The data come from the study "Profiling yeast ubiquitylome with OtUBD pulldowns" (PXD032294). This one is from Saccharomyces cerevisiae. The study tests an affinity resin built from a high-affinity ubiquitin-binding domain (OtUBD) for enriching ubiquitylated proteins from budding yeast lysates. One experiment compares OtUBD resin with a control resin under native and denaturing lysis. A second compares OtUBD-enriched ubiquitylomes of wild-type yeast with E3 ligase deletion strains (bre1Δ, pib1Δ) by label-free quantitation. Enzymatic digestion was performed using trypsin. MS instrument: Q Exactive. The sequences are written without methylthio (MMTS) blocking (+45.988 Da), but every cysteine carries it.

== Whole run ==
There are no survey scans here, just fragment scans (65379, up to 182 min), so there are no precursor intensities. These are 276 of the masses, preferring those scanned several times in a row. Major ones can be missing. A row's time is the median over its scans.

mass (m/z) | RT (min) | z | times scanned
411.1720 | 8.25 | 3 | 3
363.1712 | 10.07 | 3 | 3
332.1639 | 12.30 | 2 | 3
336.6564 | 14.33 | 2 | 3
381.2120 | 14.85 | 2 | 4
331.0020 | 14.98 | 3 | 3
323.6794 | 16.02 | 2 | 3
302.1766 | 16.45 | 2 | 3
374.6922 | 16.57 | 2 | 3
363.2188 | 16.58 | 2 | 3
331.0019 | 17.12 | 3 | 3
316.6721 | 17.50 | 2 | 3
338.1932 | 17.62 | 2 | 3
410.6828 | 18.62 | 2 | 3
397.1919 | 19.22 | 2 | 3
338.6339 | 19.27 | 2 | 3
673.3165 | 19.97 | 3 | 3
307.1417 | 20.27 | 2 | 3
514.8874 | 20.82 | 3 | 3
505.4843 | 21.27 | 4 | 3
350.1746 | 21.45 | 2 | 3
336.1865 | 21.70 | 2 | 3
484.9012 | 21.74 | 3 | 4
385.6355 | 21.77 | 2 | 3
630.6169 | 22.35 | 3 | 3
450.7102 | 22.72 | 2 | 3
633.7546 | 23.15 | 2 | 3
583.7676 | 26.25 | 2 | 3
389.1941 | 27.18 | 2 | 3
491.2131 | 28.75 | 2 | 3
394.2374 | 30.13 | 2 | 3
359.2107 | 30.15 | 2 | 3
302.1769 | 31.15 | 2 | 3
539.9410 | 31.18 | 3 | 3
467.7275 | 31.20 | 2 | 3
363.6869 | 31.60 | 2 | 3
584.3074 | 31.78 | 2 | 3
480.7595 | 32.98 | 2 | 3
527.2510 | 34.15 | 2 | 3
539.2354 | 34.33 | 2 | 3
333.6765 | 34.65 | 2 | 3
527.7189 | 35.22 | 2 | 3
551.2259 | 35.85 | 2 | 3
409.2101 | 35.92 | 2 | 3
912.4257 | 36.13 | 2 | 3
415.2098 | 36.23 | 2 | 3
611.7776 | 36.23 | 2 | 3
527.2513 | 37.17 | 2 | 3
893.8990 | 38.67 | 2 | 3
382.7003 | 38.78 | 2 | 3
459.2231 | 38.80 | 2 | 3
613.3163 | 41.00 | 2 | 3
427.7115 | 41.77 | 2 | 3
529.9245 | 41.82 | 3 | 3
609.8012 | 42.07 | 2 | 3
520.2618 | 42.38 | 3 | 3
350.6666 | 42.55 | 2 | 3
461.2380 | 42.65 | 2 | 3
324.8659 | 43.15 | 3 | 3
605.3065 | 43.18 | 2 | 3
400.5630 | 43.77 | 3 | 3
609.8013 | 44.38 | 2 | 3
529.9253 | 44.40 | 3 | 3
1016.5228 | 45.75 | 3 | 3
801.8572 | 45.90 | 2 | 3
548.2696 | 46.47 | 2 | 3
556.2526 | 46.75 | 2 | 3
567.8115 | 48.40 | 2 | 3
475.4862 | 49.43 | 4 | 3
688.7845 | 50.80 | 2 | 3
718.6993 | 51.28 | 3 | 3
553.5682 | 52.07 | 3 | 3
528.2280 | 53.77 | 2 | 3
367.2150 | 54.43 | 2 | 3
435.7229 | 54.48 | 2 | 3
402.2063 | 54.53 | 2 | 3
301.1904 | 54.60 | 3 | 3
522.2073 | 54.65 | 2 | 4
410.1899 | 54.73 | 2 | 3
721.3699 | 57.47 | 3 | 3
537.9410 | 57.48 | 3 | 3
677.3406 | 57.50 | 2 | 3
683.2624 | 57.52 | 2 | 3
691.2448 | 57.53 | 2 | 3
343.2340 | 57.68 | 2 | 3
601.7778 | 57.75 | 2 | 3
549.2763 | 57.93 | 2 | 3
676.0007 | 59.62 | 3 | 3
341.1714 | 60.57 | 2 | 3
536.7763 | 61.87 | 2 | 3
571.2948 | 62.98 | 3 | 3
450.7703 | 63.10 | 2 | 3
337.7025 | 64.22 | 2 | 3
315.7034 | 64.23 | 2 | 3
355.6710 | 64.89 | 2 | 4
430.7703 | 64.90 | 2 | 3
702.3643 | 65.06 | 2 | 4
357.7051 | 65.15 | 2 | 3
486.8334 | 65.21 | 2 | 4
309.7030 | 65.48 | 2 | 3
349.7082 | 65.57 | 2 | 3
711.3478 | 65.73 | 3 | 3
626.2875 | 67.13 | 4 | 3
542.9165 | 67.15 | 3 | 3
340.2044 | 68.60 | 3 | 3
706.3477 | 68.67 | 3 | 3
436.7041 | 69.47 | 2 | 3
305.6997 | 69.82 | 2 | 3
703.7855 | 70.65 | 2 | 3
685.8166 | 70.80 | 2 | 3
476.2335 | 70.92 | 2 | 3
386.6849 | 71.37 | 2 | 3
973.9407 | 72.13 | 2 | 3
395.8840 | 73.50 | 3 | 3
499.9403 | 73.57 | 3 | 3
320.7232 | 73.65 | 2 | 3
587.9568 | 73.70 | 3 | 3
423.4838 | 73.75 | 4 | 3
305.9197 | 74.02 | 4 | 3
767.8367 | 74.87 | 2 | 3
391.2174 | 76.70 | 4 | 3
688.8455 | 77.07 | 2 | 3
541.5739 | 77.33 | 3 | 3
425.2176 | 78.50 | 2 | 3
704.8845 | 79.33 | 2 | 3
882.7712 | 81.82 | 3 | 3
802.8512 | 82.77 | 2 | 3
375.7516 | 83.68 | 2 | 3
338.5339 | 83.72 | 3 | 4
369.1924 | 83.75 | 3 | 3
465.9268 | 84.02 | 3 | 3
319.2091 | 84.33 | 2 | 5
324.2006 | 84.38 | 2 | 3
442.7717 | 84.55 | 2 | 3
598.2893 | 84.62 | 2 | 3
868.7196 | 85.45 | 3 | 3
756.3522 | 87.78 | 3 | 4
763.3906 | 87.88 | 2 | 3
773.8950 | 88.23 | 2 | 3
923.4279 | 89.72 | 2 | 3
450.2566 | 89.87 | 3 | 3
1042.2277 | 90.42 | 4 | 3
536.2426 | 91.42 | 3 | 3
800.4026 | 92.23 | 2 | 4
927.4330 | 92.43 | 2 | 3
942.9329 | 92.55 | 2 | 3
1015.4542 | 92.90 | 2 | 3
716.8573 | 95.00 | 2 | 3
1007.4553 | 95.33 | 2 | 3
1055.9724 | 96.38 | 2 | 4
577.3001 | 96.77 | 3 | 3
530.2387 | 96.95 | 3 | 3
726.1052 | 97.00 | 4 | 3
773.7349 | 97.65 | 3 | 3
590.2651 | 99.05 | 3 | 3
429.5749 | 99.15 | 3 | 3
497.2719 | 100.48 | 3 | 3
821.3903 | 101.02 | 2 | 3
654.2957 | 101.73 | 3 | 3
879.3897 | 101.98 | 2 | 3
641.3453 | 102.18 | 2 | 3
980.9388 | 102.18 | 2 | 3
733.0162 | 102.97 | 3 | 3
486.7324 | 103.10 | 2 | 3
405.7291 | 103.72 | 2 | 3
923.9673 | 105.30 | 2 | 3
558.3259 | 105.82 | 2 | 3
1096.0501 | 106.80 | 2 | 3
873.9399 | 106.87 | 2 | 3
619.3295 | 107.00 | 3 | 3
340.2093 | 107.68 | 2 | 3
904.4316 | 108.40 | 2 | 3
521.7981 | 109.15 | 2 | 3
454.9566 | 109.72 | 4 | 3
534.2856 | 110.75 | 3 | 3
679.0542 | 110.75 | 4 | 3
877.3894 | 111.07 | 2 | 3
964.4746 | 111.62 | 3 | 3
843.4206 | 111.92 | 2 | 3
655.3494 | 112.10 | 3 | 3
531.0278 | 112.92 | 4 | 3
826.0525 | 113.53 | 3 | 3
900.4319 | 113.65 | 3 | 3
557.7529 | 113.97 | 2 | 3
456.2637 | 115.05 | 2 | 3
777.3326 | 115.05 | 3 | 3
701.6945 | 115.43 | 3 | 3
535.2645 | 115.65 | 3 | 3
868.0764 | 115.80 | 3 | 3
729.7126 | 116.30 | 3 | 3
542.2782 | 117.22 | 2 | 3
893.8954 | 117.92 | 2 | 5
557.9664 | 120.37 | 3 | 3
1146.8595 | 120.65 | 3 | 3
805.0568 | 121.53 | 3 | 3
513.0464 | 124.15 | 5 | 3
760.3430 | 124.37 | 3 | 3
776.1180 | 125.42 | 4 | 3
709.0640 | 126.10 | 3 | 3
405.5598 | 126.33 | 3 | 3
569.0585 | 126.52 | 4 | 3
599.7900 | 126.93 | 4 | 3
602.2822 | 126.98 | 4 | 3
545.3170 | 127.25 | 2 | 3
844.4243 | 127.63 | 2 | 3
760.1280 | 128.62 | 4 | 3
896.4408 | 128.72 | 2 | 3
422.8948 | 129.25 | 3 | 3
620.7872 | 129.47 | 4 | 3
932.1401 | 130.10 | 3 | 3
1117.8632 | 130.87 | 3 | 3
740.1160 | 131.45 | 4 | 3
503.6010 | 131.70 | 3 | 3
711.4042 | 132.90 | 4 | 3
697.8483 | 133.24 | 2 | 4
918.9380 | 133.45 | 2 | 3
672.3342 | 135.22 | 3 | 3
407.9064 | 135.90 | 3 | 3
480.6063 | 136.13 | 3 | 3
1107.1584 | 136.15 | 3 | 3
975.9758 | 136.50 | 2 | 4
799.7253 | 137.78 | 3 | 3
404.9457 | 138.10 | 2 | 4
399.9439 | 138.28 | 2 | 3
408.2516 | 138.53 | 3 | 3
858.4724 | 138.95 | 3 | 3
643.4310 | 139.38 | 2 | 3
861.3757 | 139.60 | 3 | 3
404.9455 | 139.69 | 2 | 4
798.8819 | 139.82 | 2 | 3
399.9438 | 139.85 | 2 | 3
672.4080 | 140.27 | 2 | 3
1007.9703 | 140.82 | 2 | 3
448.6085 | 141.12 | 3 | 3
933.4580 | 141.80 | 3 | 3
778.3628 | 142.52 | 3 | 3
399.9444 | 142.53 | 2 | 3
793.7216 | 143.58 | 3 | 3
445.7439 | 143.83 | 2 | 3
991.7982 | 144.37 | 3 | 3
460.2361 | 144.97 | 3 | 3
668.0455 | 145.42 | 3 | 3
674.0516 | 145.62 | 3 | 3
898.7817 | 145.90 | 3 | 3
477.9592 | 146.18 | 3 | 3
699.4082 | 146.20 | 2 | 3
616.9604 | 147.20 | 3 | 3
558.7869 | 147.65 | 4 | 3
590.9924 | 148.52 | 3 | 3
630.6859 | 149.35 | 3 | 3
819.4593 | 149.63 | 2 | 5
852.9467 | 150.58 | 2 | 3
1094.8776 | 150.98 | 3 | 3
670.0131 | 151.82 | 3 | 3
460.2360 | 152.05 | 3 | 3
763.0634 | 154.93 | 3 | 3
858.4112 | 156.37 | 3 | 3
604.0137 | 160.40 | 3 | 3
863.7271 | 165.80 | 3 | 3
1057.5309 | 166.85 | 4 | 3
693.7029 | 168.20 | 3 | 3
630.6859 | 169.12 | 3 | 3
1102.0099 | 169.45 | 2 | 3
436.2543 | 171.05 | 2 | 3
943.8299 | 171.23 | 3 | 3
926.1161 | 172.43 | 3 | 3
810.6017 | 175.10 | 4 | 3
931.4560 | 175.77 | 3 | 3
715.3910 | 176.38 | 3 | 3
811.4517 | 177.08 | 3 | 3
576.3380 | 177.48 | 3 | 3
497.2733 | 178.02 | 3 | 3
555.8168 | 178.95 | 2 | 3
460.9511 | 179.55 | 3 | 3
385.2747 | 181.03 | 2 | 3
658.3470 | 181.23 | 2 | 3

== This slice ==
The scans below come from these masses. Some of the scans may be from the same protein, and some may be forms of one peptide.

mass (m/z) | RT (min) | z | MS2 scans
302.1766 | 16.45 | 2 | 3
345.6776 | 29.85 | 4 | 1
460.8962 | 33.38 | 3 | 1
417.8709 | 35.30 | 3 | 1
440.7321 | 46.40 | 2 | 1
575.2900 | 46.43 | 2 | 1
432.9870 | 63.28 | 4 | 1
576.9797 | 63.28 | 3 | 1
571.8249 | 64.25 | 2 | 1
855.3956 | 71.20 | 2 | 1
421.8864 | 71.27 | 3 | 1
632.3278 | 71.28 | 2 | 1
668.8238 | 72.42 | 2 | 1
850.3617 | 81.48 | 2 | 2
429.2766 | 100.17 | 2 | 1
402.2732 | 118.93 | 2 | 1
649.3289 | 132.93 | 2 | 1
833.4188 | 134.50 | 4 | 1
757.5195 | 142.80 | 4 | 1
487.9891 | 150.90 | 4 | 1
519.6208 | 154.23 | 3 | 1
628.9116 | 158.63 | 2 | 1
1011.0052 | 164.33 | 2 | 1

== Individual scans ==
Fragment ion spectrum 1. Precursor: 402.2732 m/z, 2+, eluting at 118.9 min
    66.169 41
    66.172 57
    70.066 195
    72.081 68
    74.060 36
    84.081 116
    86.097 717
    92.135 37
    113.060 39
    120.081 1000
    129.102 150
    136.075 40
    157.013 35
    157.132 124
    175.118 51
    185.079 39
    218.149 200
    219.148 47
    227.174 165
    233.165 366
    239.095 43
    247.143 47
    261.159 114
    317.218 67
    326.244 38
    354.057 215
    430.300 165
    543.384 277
Fragment ions: 72.081 imm(V); 84.081 imm(K-NH3); 86.097 imm(L/I); 120.081 imm(F); 129.102 y1-H2O; 218.149 y2; 227.174 int LL; 233.165 a2; 261.159 b2; 317.218 y3; 326.244 int LLV; 430.300 y4; 543.384 y5
Shortlist:
1. FLLLVAK [near certain]
From: Regulatory protein LEU3 (LEU3, P08638)

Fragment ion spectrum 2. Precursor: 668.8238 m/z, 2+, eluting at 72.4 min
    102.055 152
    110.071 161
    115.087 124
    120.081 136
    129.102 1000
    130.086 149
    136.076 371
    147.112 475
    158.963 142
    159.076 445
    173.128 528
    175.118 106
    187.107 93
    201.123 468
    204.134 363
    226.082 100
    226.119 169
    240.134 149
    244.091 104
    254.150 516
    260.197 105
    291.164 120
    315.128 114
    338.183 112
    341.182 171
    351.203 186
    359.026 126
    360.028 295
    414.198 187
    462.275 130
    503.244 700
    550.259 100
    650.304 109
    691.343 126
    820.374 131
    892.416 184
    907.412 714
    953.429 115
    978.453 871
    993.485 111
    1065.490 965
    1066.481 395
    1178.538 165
Fragment ions: 102.055 imm(E); 129.102 y1-H2O; 130.086 y1-NH3; 147.112 y1; 159.076 b2; 173.128 int SL-CO; 201.123 int SL; 226.082 int EN-H2O; 244.091 int EN; 254.150 b3-H2O; 260.197 y2; 341.182 b4-H2O; 462.275 y4; 691.343 y6; 820.374 y7; 907.412 y8; 978.453 y9; 1065.490 y10
Shortlist:
1. ASLSASENDMALK [near certain]
From: RNA-binding protein RMD9-like, mitochondrial (YBR238C, P38330)

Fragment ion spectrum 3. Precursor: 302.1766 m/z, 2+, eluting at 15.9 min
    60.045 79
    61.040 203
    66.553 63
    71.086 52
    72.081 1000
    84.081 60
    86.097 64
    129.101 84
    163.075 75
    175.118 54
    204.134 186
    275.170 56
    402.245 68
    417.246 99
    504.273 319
Fragment ions: 60.045 imm(S); 72.081 imm(V); 84.081 imm(K-NH3); 129.101 y1-H2O; 204.134 y2; 275.170 y3; 417.246 y5; 504.273 y6
Shortlist:
1. VSAAAGK [near certain]
From: Small ribosomal subunit protein uS17A (RPS11A, P0CX47)

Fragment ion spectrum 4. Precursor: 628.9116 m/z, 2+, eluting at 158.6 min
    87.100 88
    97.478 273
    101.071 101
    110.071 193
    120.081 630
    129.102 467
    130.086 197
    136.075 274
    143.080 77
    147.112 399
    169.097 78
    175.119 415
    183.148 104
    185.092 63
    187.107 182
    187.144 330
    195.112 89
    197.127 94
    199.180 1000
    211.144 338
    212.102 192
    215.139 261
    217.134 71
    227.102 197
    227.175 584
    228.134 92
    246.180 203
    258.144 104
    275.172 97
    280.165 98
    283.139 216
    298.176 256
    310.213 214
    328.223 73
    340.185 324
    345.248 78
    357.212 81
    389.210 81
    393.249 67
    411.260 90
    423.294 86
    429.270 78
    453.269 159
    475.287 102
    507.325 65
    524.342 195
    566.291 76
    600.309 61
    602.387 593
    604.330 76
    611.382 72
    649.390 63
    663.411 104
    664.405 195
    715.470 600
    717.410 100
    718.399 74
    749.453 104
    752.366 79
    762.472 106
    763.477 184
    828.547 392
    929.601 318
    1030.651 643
Fragment ions: 129.102 y1-H2O; 130.086 y1-NH3; 147.112 y1; 187.144 int LT-CO; 197.127 int LT-H2O; 199.180 a2; 215.139 int LT; 227.175 b2; 246.180 y2; 258.144 int LGS; 310.213 b3-H2O; 328.223 b3; 345.248 y3; 357.212 int GSLV; 411.260 b4-H2O; 429.270 b4; 524.342 b5-H2O; 602.387 y6; 715.470 y7; 828.547 y8; 929.601 y9; 1030.651 y10
Shortlist:
1. LLTTLLGSLVVK [near certain]
From: E3 ubiquitin-protein ligase listerin (RKR1, Q04781)

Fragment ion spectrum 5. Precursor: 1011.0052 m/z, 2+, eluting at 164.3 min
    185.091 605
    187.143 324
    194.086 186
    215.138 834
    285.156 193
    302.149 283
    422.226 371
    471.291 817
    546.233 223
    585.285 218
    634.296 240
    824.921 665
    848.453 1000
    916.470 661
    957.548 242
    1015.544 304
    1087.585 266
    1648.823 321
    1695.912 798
Fragment ions: 285.156 int NAV; 302.149 int PGF; 422.226 y4; 585.285 y5; 634.296 int PGFFNA; 824.921 y15^2+; 916.470 y8; 1015.544 y9; 1648.823 y15
Shortlist:
1. TSPSPGFFNAVFALYSSTK [very likely]
From: E3 ubiquitin-protein ligase listerin (RKR1, Q04781)

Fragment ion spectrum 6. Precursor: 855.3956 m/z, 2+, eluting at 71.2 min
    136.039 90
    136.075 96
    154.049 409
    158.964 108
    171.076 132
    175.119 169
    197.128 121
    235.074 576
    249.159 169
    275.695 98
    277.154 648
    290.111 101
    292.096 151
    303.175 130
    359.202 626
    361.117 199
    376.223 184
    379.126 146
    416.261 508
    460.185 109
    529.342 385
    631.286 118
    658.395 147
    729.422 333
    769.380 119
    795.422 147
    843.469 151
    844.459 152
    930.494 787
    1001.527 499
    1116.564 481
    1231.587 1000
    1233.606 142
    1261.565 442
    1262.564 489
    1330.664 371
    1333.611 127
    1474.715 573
Fragment ions: 171.076 b2-CH4SO; 175.119 y1; 235.074 b2; 292.096 b3; 303.175 y2; 361.117 b4-H2O; 379.126 b4; 416.261 y3; 460.185 b5-H2O; 529.342 y4; 658.395 y5; 729.422 y6; 843.469 y7; 930.494 y8; 1001.527 y9; 1116.564 y10; 1231.587 y11; 1330.664 y12; 1474.715 y14
Shortlist:
1. SM[Oxidation]GSVDDASNAEILQR at M+1 [near certain]
From: RNA-binding protein RMD9-like, mitochondrial (YBR238C, P38330)

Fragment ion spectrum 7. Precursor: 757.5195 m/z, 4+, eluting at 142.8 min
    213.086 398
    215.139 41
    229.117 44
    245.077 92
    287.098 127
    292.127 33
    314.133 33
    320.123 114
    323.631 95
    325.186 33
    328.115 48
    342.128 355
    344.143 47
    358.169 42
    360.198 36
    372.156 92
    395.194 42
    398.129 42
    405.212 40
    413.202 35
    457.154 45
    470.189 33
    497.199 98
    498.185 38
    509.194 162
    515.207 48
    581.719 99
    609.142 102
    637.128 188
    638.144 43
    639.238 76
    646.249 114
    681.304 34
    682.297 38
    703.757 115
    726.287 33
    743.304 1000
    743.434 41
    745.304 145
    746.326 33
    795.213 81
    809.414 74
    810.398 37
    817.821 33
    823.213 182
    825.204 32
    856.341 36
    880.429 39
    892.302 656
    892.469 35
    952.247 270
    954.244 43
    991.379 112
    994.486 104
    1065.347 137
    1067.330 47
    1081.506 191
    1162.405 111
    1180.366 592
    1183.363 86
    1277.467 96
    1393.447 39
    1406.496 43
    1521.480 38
Fragment ions: 213.086 int DP; 229.117 int LD; 245.077 int DE; 287.098 int DGN; 323.631 y5^2+; 328.115 int DPD; 342.128 int PDE; 344.143 int DEV; 360.198 y3; 372.156 y6^2+; 457.154 int DPDE; 509.194 y4; 581.719 y10^2+; 609.142 a5; 637.128 b5; 639.238 y11^2+; 646.249 y5; 703.757 y12^2+; 726.287 y6-NH3; 743.304 y6; 795.213 a6; 817.821 y14^2+; 823.213 b6; 892.302 y7; 952.247 b7; 991.379 y8; 1065.347 b8; 1180.366 b9; 1277.467 y11; 1406.496 y12; 1521.480 b12
Shortlist:
1. CSNCHWELDPDEVEDGNVCPHCNAR at M+1 [near certain]
From: RING finger protein PSH1 (PSH1, Q12161)

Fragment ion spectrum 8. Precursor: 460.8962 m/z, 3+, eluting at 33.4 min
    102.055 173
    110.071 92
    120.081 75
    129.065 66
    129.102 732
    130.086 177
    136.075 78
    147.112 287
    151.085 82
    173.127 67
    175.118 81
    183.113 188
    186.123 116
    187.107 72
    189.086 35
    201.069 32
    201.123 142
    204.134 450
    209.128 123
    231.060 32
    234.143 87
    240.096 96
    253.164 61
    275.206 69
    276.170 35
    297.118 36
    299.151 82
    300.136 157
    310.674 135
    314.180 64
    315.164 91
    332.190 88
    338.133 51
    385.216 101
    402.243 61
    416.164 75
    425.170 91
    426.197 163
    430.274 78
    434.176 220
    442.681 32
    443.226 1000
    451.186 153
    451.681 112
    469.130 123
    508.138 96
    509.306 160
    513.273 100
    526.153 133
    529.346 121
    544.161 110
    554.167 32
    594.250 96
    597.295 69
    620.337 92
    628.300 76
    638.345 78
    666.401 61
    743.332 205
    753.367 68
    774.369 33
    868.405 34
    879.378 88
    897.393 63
Fragment ions: 102.055 imm(E); 120.081 imm(F); 129.102 y1-H2O; 130.086 y1-NH3; 147.112 y1; 253.164 b2-NH3; 275.206 y2; 310.674 y5-H2O^2+; 385.216 b3; 426.197 y7-NH3^2+; 509.306 y4; 513.273 b4; 620.337 y5-H2O; 628.300 b5; 638.345 y5; 743.332 b6; 753.367 y6; 868.405 y7
Shortlist:
1. LRDQN[Deamidated]DESFKK [near certain]
From: RING finger protein PSH1 (PSH1, Q12161)

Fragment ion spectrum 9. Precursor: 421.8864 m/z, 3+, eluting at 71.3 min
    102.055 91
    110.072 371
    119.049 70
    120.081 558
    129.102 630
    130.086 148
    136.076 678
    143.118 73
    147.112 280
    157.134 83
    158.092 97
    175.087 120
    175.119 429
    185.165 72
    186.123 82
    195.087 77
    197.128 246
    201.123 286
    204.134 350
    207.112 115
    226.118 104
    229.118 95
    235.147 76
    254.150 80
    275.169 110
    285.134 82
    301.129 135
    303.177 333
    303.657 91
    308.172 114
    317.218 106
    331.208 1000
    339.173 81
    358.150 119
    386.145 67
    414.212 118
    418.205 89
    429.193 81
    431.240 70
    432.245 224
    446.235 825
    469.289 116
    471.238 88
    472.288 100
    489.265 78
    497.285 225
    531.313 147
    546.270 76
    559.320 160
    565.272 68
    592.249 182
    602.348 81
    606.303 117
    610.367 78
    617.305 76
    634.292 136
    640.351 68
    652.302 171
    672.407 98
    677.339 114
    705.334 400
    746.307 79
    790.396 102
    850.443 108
Fragment ions: 110.072 imm(H); 136.076 imm(Y); 158.092 y1-NH3; 175.119 y1; 331.208 y3; 358.150 int YHG; 414.212 b3; 446.235 y4; 471.238 b4; 559.320 y5; 606.303 a5; 634.292 b5; 677.339 a6; 705.334 b6; 850.443 y8
Shortlist:
1. IYHGYALDGVR [near certain]
From: Putative zinc metalloproteinase YIL108W (YIL108W, P40483)

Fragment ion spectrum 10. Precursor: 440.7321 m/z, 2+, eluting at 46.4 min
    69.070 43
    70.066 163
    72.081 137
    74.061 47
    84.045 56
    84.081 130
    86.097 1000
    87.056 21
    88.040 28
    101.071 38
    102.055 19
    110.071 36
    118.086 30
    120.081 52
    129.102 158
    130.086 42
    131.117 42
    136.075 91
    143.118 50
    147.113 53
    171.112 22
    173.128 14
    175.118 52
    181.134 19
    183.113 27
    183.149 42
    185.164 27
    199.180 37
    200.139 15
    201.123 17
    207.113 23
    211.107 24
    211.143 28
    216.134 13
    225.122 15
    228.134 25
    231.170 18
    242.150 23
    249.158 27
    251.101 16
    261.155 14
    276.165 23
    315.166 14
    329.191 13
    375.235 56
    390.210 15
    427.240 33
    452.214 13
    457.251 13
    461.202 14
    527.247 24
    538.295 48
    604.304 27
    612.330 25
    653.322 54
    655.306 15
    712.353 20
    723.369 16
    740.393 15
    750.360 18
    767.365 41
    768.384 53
Fragment ions: 72.081 imm(V); 74.061 imm(T); 86.097 imm(L/I); 87.056 imm(N); 88.040 imm(D); 136.075 imm(Y); 173.128 int VT-CO; 175.118 y1; 183.113 int VT-H2O; 200.139 a2; 201.123 int VT; 211.107 b2-NH3; 228.134 b2; 276.165 y2; 315.166 a3; 375.235 y3; 538.295 y4; 653.322 y5; 767.365 y6
Shortlist:
1. LNDYVTR [very likely]
From: Vacuolar protein sorting-associated protein 35 (VPS35, P34110)

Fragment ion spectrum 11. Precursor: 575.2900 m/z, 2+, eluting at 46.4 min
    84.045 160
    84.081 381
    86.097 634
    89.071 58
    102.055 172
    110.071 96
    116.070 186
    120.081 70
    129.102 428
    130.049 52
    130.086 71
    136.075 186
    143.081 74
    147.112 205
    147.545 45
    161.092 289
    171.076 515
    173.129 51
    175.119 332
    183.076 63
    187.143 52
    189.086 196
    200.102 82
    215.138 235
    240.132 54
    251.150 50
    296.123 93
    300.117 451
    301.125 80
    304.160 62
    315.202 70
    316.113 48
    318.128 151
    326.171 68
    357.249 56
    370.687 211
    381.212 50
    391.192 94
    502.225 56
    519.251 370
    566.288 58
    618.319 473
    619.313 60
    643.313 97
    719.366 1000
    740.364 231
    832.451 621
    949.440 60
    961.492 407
Fragment ions: 84.045 imm(E-H2O); 86.097 imm(L/I); 102.055 imm(E); 161.092 a2; 171.076 b2-H2O; 175.119 y1; 187.143 int LT-CO; 189.086 b2; 215.138 int LT; 300.117 b3-H2O; 304.160 y2; 318.128 b3; 391.192 y3; 502.225 y4-NH3; 519.251 y4; 566.288 p-H2O^2+; 618.319 y5; 719.366 y6; 832.451 y7; 961.492 y8
Shortlist:
1. STELTVQSER [near certain]
From: Small ribosomal subunit protein uS17A (RPS11A, P0CX47)

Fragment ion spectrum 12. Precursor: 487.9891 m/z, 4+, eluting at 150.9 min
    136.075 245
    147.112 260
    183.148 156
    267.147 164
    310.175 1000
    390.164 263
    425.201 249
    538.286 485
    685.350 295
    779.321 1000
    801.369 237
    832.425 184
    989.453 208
Fragment ions: 136.075 imm(Y); 147.112 y1; 310.175 y2; 390.164 b7^2+; 425.201 y3; 538.286 y4; 685.350 y5; 779.321 b7; 832.425 y6; 989.453 b9
Shortlist:
1. DGGHHQFPLQFFIDYK [near certain]
From: Probable oxidoreductase AIM17 (AIM17, P23180)

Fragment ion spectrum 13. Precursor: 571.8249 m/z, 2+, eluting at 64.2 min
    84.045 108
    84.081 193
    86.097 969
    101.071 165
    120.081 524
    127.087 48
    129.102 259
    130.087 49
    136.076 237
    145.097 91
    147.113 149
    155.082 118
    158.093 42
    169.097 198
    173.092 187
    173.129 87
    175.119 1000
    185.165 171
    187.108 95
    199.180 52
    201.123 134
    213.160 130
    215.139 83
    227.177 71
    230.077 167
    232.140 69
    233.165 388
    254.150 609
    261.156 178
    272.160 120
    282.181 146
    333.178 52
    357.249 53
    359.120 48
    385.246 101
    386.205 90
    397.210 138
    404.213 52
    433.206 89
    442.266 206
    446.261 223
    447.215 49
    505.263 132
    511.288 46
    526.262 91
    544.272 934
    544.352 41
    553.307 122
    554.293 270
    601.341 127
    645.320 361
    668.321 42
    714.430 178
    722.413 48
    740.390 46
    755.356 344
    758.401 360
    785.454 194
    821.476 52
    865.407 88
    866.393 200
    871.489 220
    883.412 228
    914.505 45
Fragment ions: 84.045 imm(E-H2O); 84.081 imm(K-NH3); 86.097 imm(L/I); 129.102 y1-H2O; 130.087 y1-NH3; 145.097 a2; 147.113 y1; 155.082 b2-H2O; 173.092 b2; 254.150 b3-H2O; 261.156 y2; 272.160 b3; 357.249 a4; 385.246 b4; 447.215 y4; 526.262 y5-H2O; 544.272 y5; 645.320 y6; 740.390 y7-H2O; 758.401 y7; 871.489 y8
Shortlist:
1. ATVILTPGENK [near certain]
From: Putative zinc metalloproteinase YIL108W (YIL108W, P40483)
Probably co-isolated: NDEALQQLGR (2+, m/z 572.29): 175.119 y1; 230.077 b2; 232.140 y2; 359.120 b3; 601.341 y5; 714.430 y6; 914.505 y8

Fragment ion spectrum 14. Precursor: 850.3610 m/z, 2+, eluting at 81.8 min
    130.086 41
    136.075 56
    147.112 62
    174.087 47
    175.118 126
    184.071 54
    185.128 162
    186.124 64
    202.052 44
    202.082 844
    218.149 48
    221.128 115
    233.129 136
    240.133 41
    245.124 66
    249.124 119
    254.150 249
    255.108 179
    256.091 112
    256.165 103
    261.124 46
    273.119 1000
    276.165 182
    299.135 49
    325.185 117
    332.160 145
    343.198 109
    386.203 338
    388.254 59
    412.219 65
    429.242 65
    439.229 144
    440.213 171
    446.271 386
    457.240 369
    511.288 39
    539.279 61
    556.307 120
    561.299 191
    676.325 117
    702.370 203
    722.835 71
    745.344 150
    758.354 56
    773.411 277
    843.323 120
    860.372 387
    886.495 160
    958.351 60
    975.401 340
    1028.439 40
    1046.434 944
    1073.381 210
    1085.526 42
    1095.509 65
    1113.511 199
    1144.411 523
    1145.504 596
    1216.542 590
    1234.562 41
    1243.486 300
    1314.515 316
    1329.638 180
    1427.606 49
Fragment ions: 174.087 a2; 175.118 y1; 184.071 b2-H2O; 185.128 int AL; 202.082 b2; 245.124 a3; 255.108 b3-H2O; 256.091 b3-NH3; 256.165 int ALA; 273.119 b3; 276.165 y2; 343.198 int SALA; 386.203 b4; 429.242 y4-NH3; 439.229 b5-H2O; 440.213 b5-NH3; 446.271 y4; 457.240 b5; 539.279 b6-NH3; 556.307 b6; 561.299 y5; 676.325 y6; 745.344 y7-H3PO4; 843.323 y7; 860.372 y8-H3PO4; 958.351 y8; 975.401 y9-H3PO4; 1046.434 y10-H3PO4; 1073.381 y9; 1144.411 y10; 1145.504 y11-H3PO4; 1216.542 y12-H3PO4; 1243.486 y11; 1314.515 y12; 1329.638 y13-H3PO4; 1427.606 y13
Shortlist:
1. NSALAVADDS[Phospho]DDGITR [near certain]
From: RING finger protein PSH1 (PSH1, Q12161)

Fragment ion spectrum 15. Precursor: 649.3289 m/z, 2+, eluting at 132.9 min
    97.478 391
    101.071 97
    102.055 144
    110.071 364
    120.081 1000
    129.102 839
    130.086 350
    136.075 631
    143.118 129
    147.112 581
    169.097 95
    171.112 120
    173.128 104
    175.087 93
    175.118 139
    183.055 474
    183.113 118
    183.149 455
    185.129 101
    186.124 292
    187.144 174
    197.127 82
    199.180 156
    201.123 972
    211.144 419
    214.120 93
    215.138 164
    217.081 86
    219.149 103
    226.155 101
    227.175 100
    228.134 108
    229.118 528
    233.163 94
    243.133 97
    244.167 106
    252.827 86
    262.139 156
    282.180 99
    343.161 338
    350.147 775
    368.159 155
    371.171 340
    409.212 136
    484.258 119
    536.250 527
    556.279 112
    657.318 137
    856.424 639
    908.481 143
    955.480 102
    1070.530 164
Fragment ions: 101.071 imm(Q); 120.081 imm(F); 129.102 y1-H2O; 130.086 y1-NH3; 147.112 y1; 201.123 a2; 229.118 b2; 262.139 y2; 343.161 b3; 409.212 y3; 556.279 y4; 657.318 y5; 856.424 y7; 955.480 y8
Shortlist:
1. DLNVAQTFFDK [very likely]
From: RNA-binding protein RMD9-like, mitochondrial (YBR238C, P38330)

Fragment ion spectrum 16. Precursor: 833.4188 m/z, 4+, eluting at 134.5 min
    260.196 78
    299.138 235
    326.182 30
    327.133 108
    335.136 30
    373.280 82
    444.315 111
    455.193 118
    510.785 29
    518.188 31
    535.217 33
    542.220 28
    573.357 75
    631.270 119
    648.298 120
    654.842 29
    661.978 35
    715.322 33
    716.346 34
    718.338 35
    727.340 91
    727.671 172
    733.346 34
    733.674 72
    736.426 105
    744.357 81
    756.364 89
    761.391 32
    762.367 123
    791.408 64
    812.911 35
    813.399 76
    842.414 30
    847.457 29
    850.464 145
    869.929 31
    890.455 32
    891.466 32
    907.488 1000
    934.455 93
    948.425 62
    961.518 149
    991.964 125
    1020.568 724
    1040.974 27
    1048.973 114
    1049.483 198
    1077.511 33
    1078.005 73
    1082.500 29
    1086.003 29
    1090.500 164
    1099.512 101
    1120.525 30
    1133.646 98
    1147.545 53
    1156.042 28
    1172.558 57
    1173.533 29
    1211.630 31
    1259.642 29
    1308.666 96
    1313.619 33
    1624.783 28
Fragment ions: 260.196 y2; 299.138 a2; 327.133 b2; 335.136 int GNY; 373.280 y3; 444.315 y4; 455.193 b3; 510.785 y9^2+; 542.220 b4; 573.357 y5; 733.346 b18^3+; 733.674 b18^3+ isotope; 736.426 y6; 756.364 b12^2+; 812.911 b13^2+; 850.464 y7; 869.929 b14^2+; 890.455 y8-NH3; 891.466 y8-NH3 isotope; 907.488 y8; 934.455 b15^2+; 991.964 b16^2+; 1020.568 y9; 1048.973 b17^2+; 1049.483 b17^2+ isotope; 1090.500 b18-H2O^2+; 1099.512 b18^2+; 1133.646 y10; 1147.545 b19-NH3^2+; 1156.042 b19^2+; 1259.642 b10; 1624.783 b13
Shortlist:
1. YYQSKPLIEHHDINEDNTLLGNYEALIK [near certain]
From: Probable oxidoreductase AIM17 (AIM17, P23180)

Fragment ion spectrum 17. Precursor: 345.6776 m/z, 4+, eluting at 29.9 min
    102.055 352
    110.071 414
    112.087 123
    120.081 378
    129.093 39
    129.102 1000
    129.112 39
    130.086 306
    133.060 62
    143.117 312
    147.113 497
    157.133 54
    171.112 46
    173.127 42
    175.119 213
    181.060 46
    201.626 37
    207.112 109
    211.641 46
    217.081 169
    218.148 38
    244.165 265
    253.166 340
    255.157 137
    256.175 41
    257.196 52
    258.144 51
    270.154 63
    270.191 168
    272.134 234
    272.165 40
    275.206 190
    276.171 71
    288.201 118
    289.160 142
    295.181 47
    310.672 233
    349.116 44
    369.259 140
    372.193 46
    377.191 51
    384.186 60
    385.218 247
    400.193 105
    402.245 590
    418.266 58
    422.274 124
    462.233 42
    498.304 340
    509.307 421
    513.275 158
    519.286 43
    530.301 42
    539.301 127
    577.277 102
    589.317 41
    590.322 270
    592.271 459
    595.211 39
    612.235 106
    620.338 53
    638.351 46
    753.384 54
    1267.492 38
Compared with scan 8, the neutral mass is about 0.99 Da lighter. Shared peaks include that scan's b3, b4, y1, y2, y4 and y5.
Fragment ions: 102.055 imm(E); 112.087 imm(R-NH3); 120.081 imm(F); 129.102 y1-H2O; 129.112 imm(R); 130.086 y1-NH3; 147.113 y1; 211.641 y3^2+; 253.166 b2-NH3; 255.157 y4^2+; 257.196 y2-H2O; 270.191 b2; 275.206 y2; 310.672 y5-H2O^2+; 377.191 y6^2+; 385.218 b3; 400.193 int RDQ; 422.274 y3; 509.307 y4; 513.275 b4; 620.338 y5-H2O; 638.351 y5
Shortlist:
1. LRDQNDESFKK [near certain]
From: RING finger protein PSH1 (PSH1, Q12161)
Probably co-isolated: RVIEHNLR (3+, m/z 346.20): 175.119 y1; 256.175 b2; 288.201 y2; 369.259 b3; 402.245 y3; 498.304 b4; 539.301 y4

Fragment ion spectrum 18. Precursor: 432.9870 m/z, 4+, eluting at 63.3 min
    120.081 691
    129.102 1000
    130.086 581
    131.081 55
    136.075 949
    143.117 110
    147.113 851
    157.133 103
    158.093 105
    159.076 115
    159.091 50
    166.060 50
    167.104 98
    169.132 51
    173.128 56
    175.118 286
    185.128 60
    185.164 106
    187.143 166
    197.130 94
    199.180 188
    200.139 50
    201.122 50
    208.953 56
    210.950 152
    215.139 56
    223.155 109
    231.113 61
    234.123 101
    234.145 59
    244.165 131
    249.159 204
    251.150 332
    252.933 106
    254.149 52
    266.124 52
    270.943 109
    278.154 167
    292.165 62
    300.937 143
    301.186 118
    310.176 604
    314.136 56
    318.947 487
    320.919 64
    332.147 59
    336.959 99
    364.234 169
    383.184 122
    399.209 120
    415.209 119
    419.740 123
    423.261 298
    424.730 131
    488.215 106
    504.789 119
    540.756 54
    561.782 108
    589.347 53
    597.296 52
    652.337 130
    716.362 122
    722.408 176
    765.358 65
Fragment ions: 129.102 y1-H2O; 130.086 y1-NH3; 136.075 imm(Y); 147.113 y1; 199.180 a2; 292.165 y2-H2O; 310.176 y2; 364.234 b3; 423.261 y3; 504.789 y9^2+; 561.782 b10^2+; 597.296 b11^2+; 722.408 y6
Shortlist:
1. LLHQNDGTKDAILYK [near certain]
From: RING finger protein PSH1 (PSH1, Q12161)

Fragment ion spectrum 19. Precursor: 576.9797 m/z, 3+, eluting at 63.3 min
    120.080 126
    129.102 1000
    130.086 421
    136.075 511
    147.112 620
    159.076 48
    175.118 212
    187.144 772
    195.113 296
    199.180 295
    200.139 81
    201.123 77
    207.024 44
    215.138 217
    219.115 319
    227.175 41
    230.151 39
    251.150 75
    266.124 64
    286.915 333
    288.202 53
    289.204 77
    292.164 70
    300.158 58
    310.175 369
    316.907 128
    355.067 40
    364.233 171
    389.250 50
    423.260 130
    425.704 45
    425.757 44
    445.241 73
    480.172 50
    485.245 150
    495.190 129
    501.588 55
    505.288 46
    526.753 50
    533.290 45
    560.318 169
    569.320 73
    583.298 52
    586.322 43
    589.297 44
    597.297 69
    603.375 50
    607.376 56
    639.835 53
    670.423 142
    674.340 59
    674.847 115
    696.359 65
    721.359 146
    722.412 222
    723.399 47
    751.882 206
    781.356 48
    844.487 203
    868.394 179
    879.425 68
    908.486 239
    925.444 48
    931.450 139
The same neutral mass as scan 18, at another charge and at about the same time. The peaks in common include scan 18's b3, b11^2+, y1, y2, y3 and y6.
Fragment ions: 129.102 y1-H2O; 130.086 y1-NH3; 136.075 imm(Y); 147.112 y1; 199.180 a2; 227.175 b2; 292.164 y2-H2O; 310.175 y2; 364.233 b3; 423.260 y3; 425.757 y7^2+; 495.190 int HQND; 501.588 y13^3+; 597.297 b11^2+; 607.376 y5; 674.340 y12-H2O^2+; 721.359 b6; 722.412 y6; 751.882 y13^2+; 879.425 b8
Shortlist:
1. LLHQNDGTKDAILYK [near certain]
From: RING finger protein PSH1 (PSH1, Q12161)

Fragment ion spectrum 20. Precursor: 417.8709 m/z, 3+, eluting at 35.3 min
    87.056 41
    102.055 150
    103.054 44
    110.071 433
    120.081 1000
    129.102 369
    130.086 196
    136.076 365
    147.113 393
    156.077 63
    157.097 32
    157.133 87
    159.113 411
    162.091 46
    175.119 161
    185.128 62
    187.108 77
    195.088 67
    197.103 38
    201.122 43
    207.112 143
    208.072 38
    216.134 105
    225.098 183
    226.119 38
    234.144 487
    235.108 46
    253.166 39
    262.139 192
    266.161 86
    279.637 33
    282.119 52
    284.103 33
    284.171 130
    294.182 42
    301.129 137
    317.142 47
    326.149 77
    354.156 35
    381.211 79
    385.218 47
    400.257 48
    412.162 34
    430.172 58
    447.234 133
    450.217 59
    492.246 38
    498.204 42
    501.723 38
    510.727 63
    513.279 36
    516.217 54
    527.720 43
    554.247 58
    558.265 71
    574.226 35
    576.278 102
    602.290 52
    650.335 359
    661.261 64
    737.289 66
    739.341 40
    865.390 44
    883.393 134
Compared with scan 17, the neutral mass is about 128.09 Da lighter. Recurring here: that scan's b3, b4 and y1. Moved by the same mass: that scan's y3 to 294.182 (y2 here), y4 to 381.211 (y3 here).
Fragment ions: 87.056 imm(N); 102.055 imm(E); 120.081 imm(F); 129.102 y1-H2O; 130.086 y1-NH3; 147.113 y1; 253.166 b2-NH3; 294.182 y2; 381.211 y3; 385.218 b3; 492.246 y4-H2O; 513.279 b4
Shortlist:
1. LRDQNDESFK [near certain]
From: RING finger protein PSH1 (PSH1, Q12161)

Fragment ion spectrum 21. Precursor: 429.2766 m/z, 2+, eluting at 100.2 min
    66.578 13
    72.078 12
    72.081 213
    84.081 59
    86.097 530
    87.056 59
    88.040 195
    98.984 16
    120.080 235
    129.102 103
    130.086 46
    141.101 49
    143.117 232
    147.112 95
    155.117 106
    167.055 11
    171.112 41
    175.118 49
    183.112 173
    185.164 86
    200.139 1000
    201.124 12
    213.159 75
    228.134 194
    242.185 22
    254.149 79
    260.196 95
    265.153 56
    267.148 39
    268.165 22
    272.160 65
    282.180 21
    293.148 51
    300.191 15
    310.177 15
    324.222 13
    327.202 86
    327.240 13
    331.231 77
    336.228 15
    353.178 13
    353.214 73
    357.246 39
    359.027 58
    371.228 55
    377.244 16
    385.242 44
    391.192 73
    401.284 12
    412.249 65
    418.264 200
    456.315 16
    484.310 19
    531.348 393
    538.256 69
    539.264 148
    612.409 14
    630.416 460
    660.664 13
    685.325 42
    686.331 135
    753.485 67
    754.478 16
Fragment ions: 72.081 imm(V); 84.081 imm(K-NH3); 86.097 imm(L/I); 87.056 a1; 129.102 y1-H2O; 130.086 y1-NH3; 147.112 y1; 185.164 int LV-CO; 200.139 a2; 201.124 y4-NH3^2+; 213.159 int LV; 228.134 b2; 242.185 y2-H2O; 254.149 int LSA-H2O; 260.196 y2; 272.160 int LSA; 282.180 int VLS-H2O; 300.191 int VLS; 310.177 b3-NH3; 327.202 b3; 331.231 y3; 371.228 int VLSA; 385.242 int LSAL; 418.264 y4; 531.348 y5; 612.409 y6-H2O; 630.416 y6
Shortlist:
1. NLVLSALK [near certain]
From: RING finger protein PSH1 (PSH1, Q12161)

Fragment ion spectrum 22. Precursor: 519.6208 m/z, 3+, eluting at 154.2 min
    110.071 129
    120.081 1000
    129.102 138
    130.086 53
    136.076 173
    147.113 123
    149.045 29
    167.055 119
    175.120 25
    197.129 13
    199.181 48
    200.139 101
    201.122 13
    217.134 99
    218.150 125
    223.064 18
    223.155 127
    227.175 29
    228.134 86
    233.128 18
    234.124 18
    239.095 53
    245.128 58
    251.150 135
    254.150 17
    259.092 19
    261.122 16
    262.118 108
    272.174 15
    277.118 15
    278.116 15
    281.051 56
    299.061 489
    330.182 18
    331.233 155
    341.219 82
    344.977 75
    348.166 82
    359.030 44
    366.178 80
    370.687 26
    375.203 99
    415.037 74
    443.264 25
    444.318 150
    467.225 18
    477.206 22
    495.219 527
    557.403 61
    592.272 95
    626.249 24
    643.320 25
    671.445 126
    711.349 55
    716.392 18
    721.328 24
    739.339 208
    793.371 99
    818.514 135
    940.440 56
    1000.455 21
Fragment ions: 110.071 imm(H); 120.081 imm(F); 129.102 y1-H2O; 130.086 y1-NH3; 147.113 y1; 199.181 int II-CO; 200.139 y2-H2O; 201.122 y2-NH3; 217.134 int PF-CO; 218.150 y2; 223.155 a2; 227.175 int II; 228.134 int NI; 234.124 int FN-CO; 245.128 int PF; 251.150 b2; 262.118 int FN; 331.233 y3; 341.219 int NII; 348.166 b3-H2O; 366.178 b3; 375.203 int FNI; 444.318 y4; 467.225 a4; 477.206 b4-H2O; 495.219 b4; 557.403 y5; 592.272 b5; 671.445 y6; 711.349 a6; 721.328 b6-H2O; 739.339 b6; 818.514 y7; 1000.455 b8
Shortlist:
1. HIDEPFFNIILAK [near certain]
From: RNA-binding protein RMD9-like, mitochondrial (YBR238C, P38330)

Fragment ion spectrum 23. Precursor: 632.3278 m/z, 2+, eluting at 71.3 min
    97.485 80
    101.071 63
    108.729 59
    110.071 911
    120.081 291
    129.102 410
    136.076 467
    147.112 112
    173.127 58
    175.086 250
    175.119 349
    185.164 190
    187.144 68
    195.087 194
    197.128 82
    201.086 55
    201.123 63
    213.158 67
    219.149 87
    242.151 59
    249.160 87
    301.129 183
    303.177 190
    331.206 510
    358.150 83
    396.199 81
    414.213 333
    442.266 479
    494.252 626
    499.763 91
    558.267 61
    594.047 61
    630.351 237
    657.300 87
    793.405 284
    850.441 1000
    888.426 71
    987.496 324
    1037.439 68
The same neutral mass as scan 9, at another charge and at about the same time. Recurring here: scan 9's b3, y1, y3 and y8.
Fragment ions: 110.071 imm(H); 136.076 imm(Y); 175.119 y1; 195.087 int HG; 249.160 a2; 301.129 int YH; 331.206 y3; 358.150 int YHG; 396.199 b3-H2O; 414.213 b3; 494.252 y9^2+; 630.351 y6; 793.405 y7; 850.441 y8; 987.496 y9
Shortlist:
1. IYHGYALDGVR [near certain]
From: Putative zinc metalloproteinase YIL108W (YIL108W, P40483)

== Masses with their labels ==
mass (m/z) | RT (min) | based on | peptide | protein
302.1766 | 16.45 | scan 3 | VSAAAGK | RPS11A
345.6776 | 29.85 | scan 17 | LRDQNDESFKK | PSH1
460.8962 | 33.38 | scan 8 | LRDQN[Deamidated]DESFKK | PSH1
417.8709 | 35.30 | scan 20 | LRDQNDESFK | PSH1
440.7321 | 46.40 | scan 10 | LNDYVTR | VPS35
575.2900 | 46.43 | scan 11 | STELTVQSER | RPS11A
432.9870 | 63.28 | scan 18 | LLHQNDGTKDAILYK | PSH1
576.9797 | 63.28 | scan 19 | LLHQNDGTKDAILYK | PSH1
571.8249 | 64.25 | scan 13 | ATVILTPGENK | YIL108W
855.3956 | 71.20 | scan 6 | SM[Oxidation]GSVDDASNAEILQR at M+1 | YBR238C
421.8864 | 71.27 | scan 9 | IYHGYALDGVR | YIL108W
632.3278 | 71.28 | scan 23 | IYHGYALDGVR | YIL108W
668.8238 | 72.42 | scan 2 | ASLSASENDMALK | YBR238C
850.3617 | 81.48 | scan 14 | NSALAVADDS[Phospho]DDGITR | PSH1
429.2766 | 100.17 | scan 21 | NLVLSALK | PSH1
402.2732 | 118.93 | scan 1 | FLLLVAK | LEU3
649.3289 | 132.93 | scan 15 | DLNVAQTFFDK | YBR238C
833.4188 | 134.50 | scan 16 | YYQSKPLIEHHDINEDNTLLGNYEALIK | AIM17
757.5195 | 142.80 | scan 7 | CSNCHWELDPDEVEDGNVCPHCNAR at M+1 | PSH1
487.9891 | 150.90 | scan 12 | DGGHHQFPLQFFIDYK | AIM17
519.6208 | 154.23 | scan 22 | HIDEPFFNIILAK | YBR238C
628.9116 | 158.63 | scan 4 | LLTTLLGSLVVK | RKR1
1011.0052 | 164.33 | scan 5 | TSPSPGFFNAVFALYSSTK | RKR1

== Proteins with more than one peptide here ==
- Scans 2, 6, 15 and 22: 4 peptides of RNA-binding protein RMD9-like, mitochondrial (YBR238C, P38330). These scans cover residues 351-363, 393-403, 495-507 and 542-557 of its 731 residues.
- Scans 3 and 11: 2 peptides of Small ribosomal subunit protein uS17A (RPS11A, P0CX47). These scans cover residues 2-11 and 142-148 of its 156 residues.
- Scans 4 and 5: 2 peptides of E3 ubiquitin-protein ligase listerin (RKR1, Q04781). These scans cover residues 348-366 and 1193-1204 of its 1562 residues.
- Scans 7, 8, 14, 17, 18, 19, 20 and 21: 6 peptides of RING finger protein PSH1 (PSH1, Q12161). These scans cover residues 9-23, 96-106, 134-174 and 296-303 of its 406 residues.
- Scans 9, 13 and 23: 2 peptides of Putative zinc metalloproteinase YIL108W (YIL108W, P40483). These scans cover residues 59-69 and 552-562 of its 696 residues.
- Scans 12 and 16: 2 peptides of Probable oxidoreductase AIM17 (AIM17, P23180). These scans cover residues 111-126 and 317-344 of its 465 residues.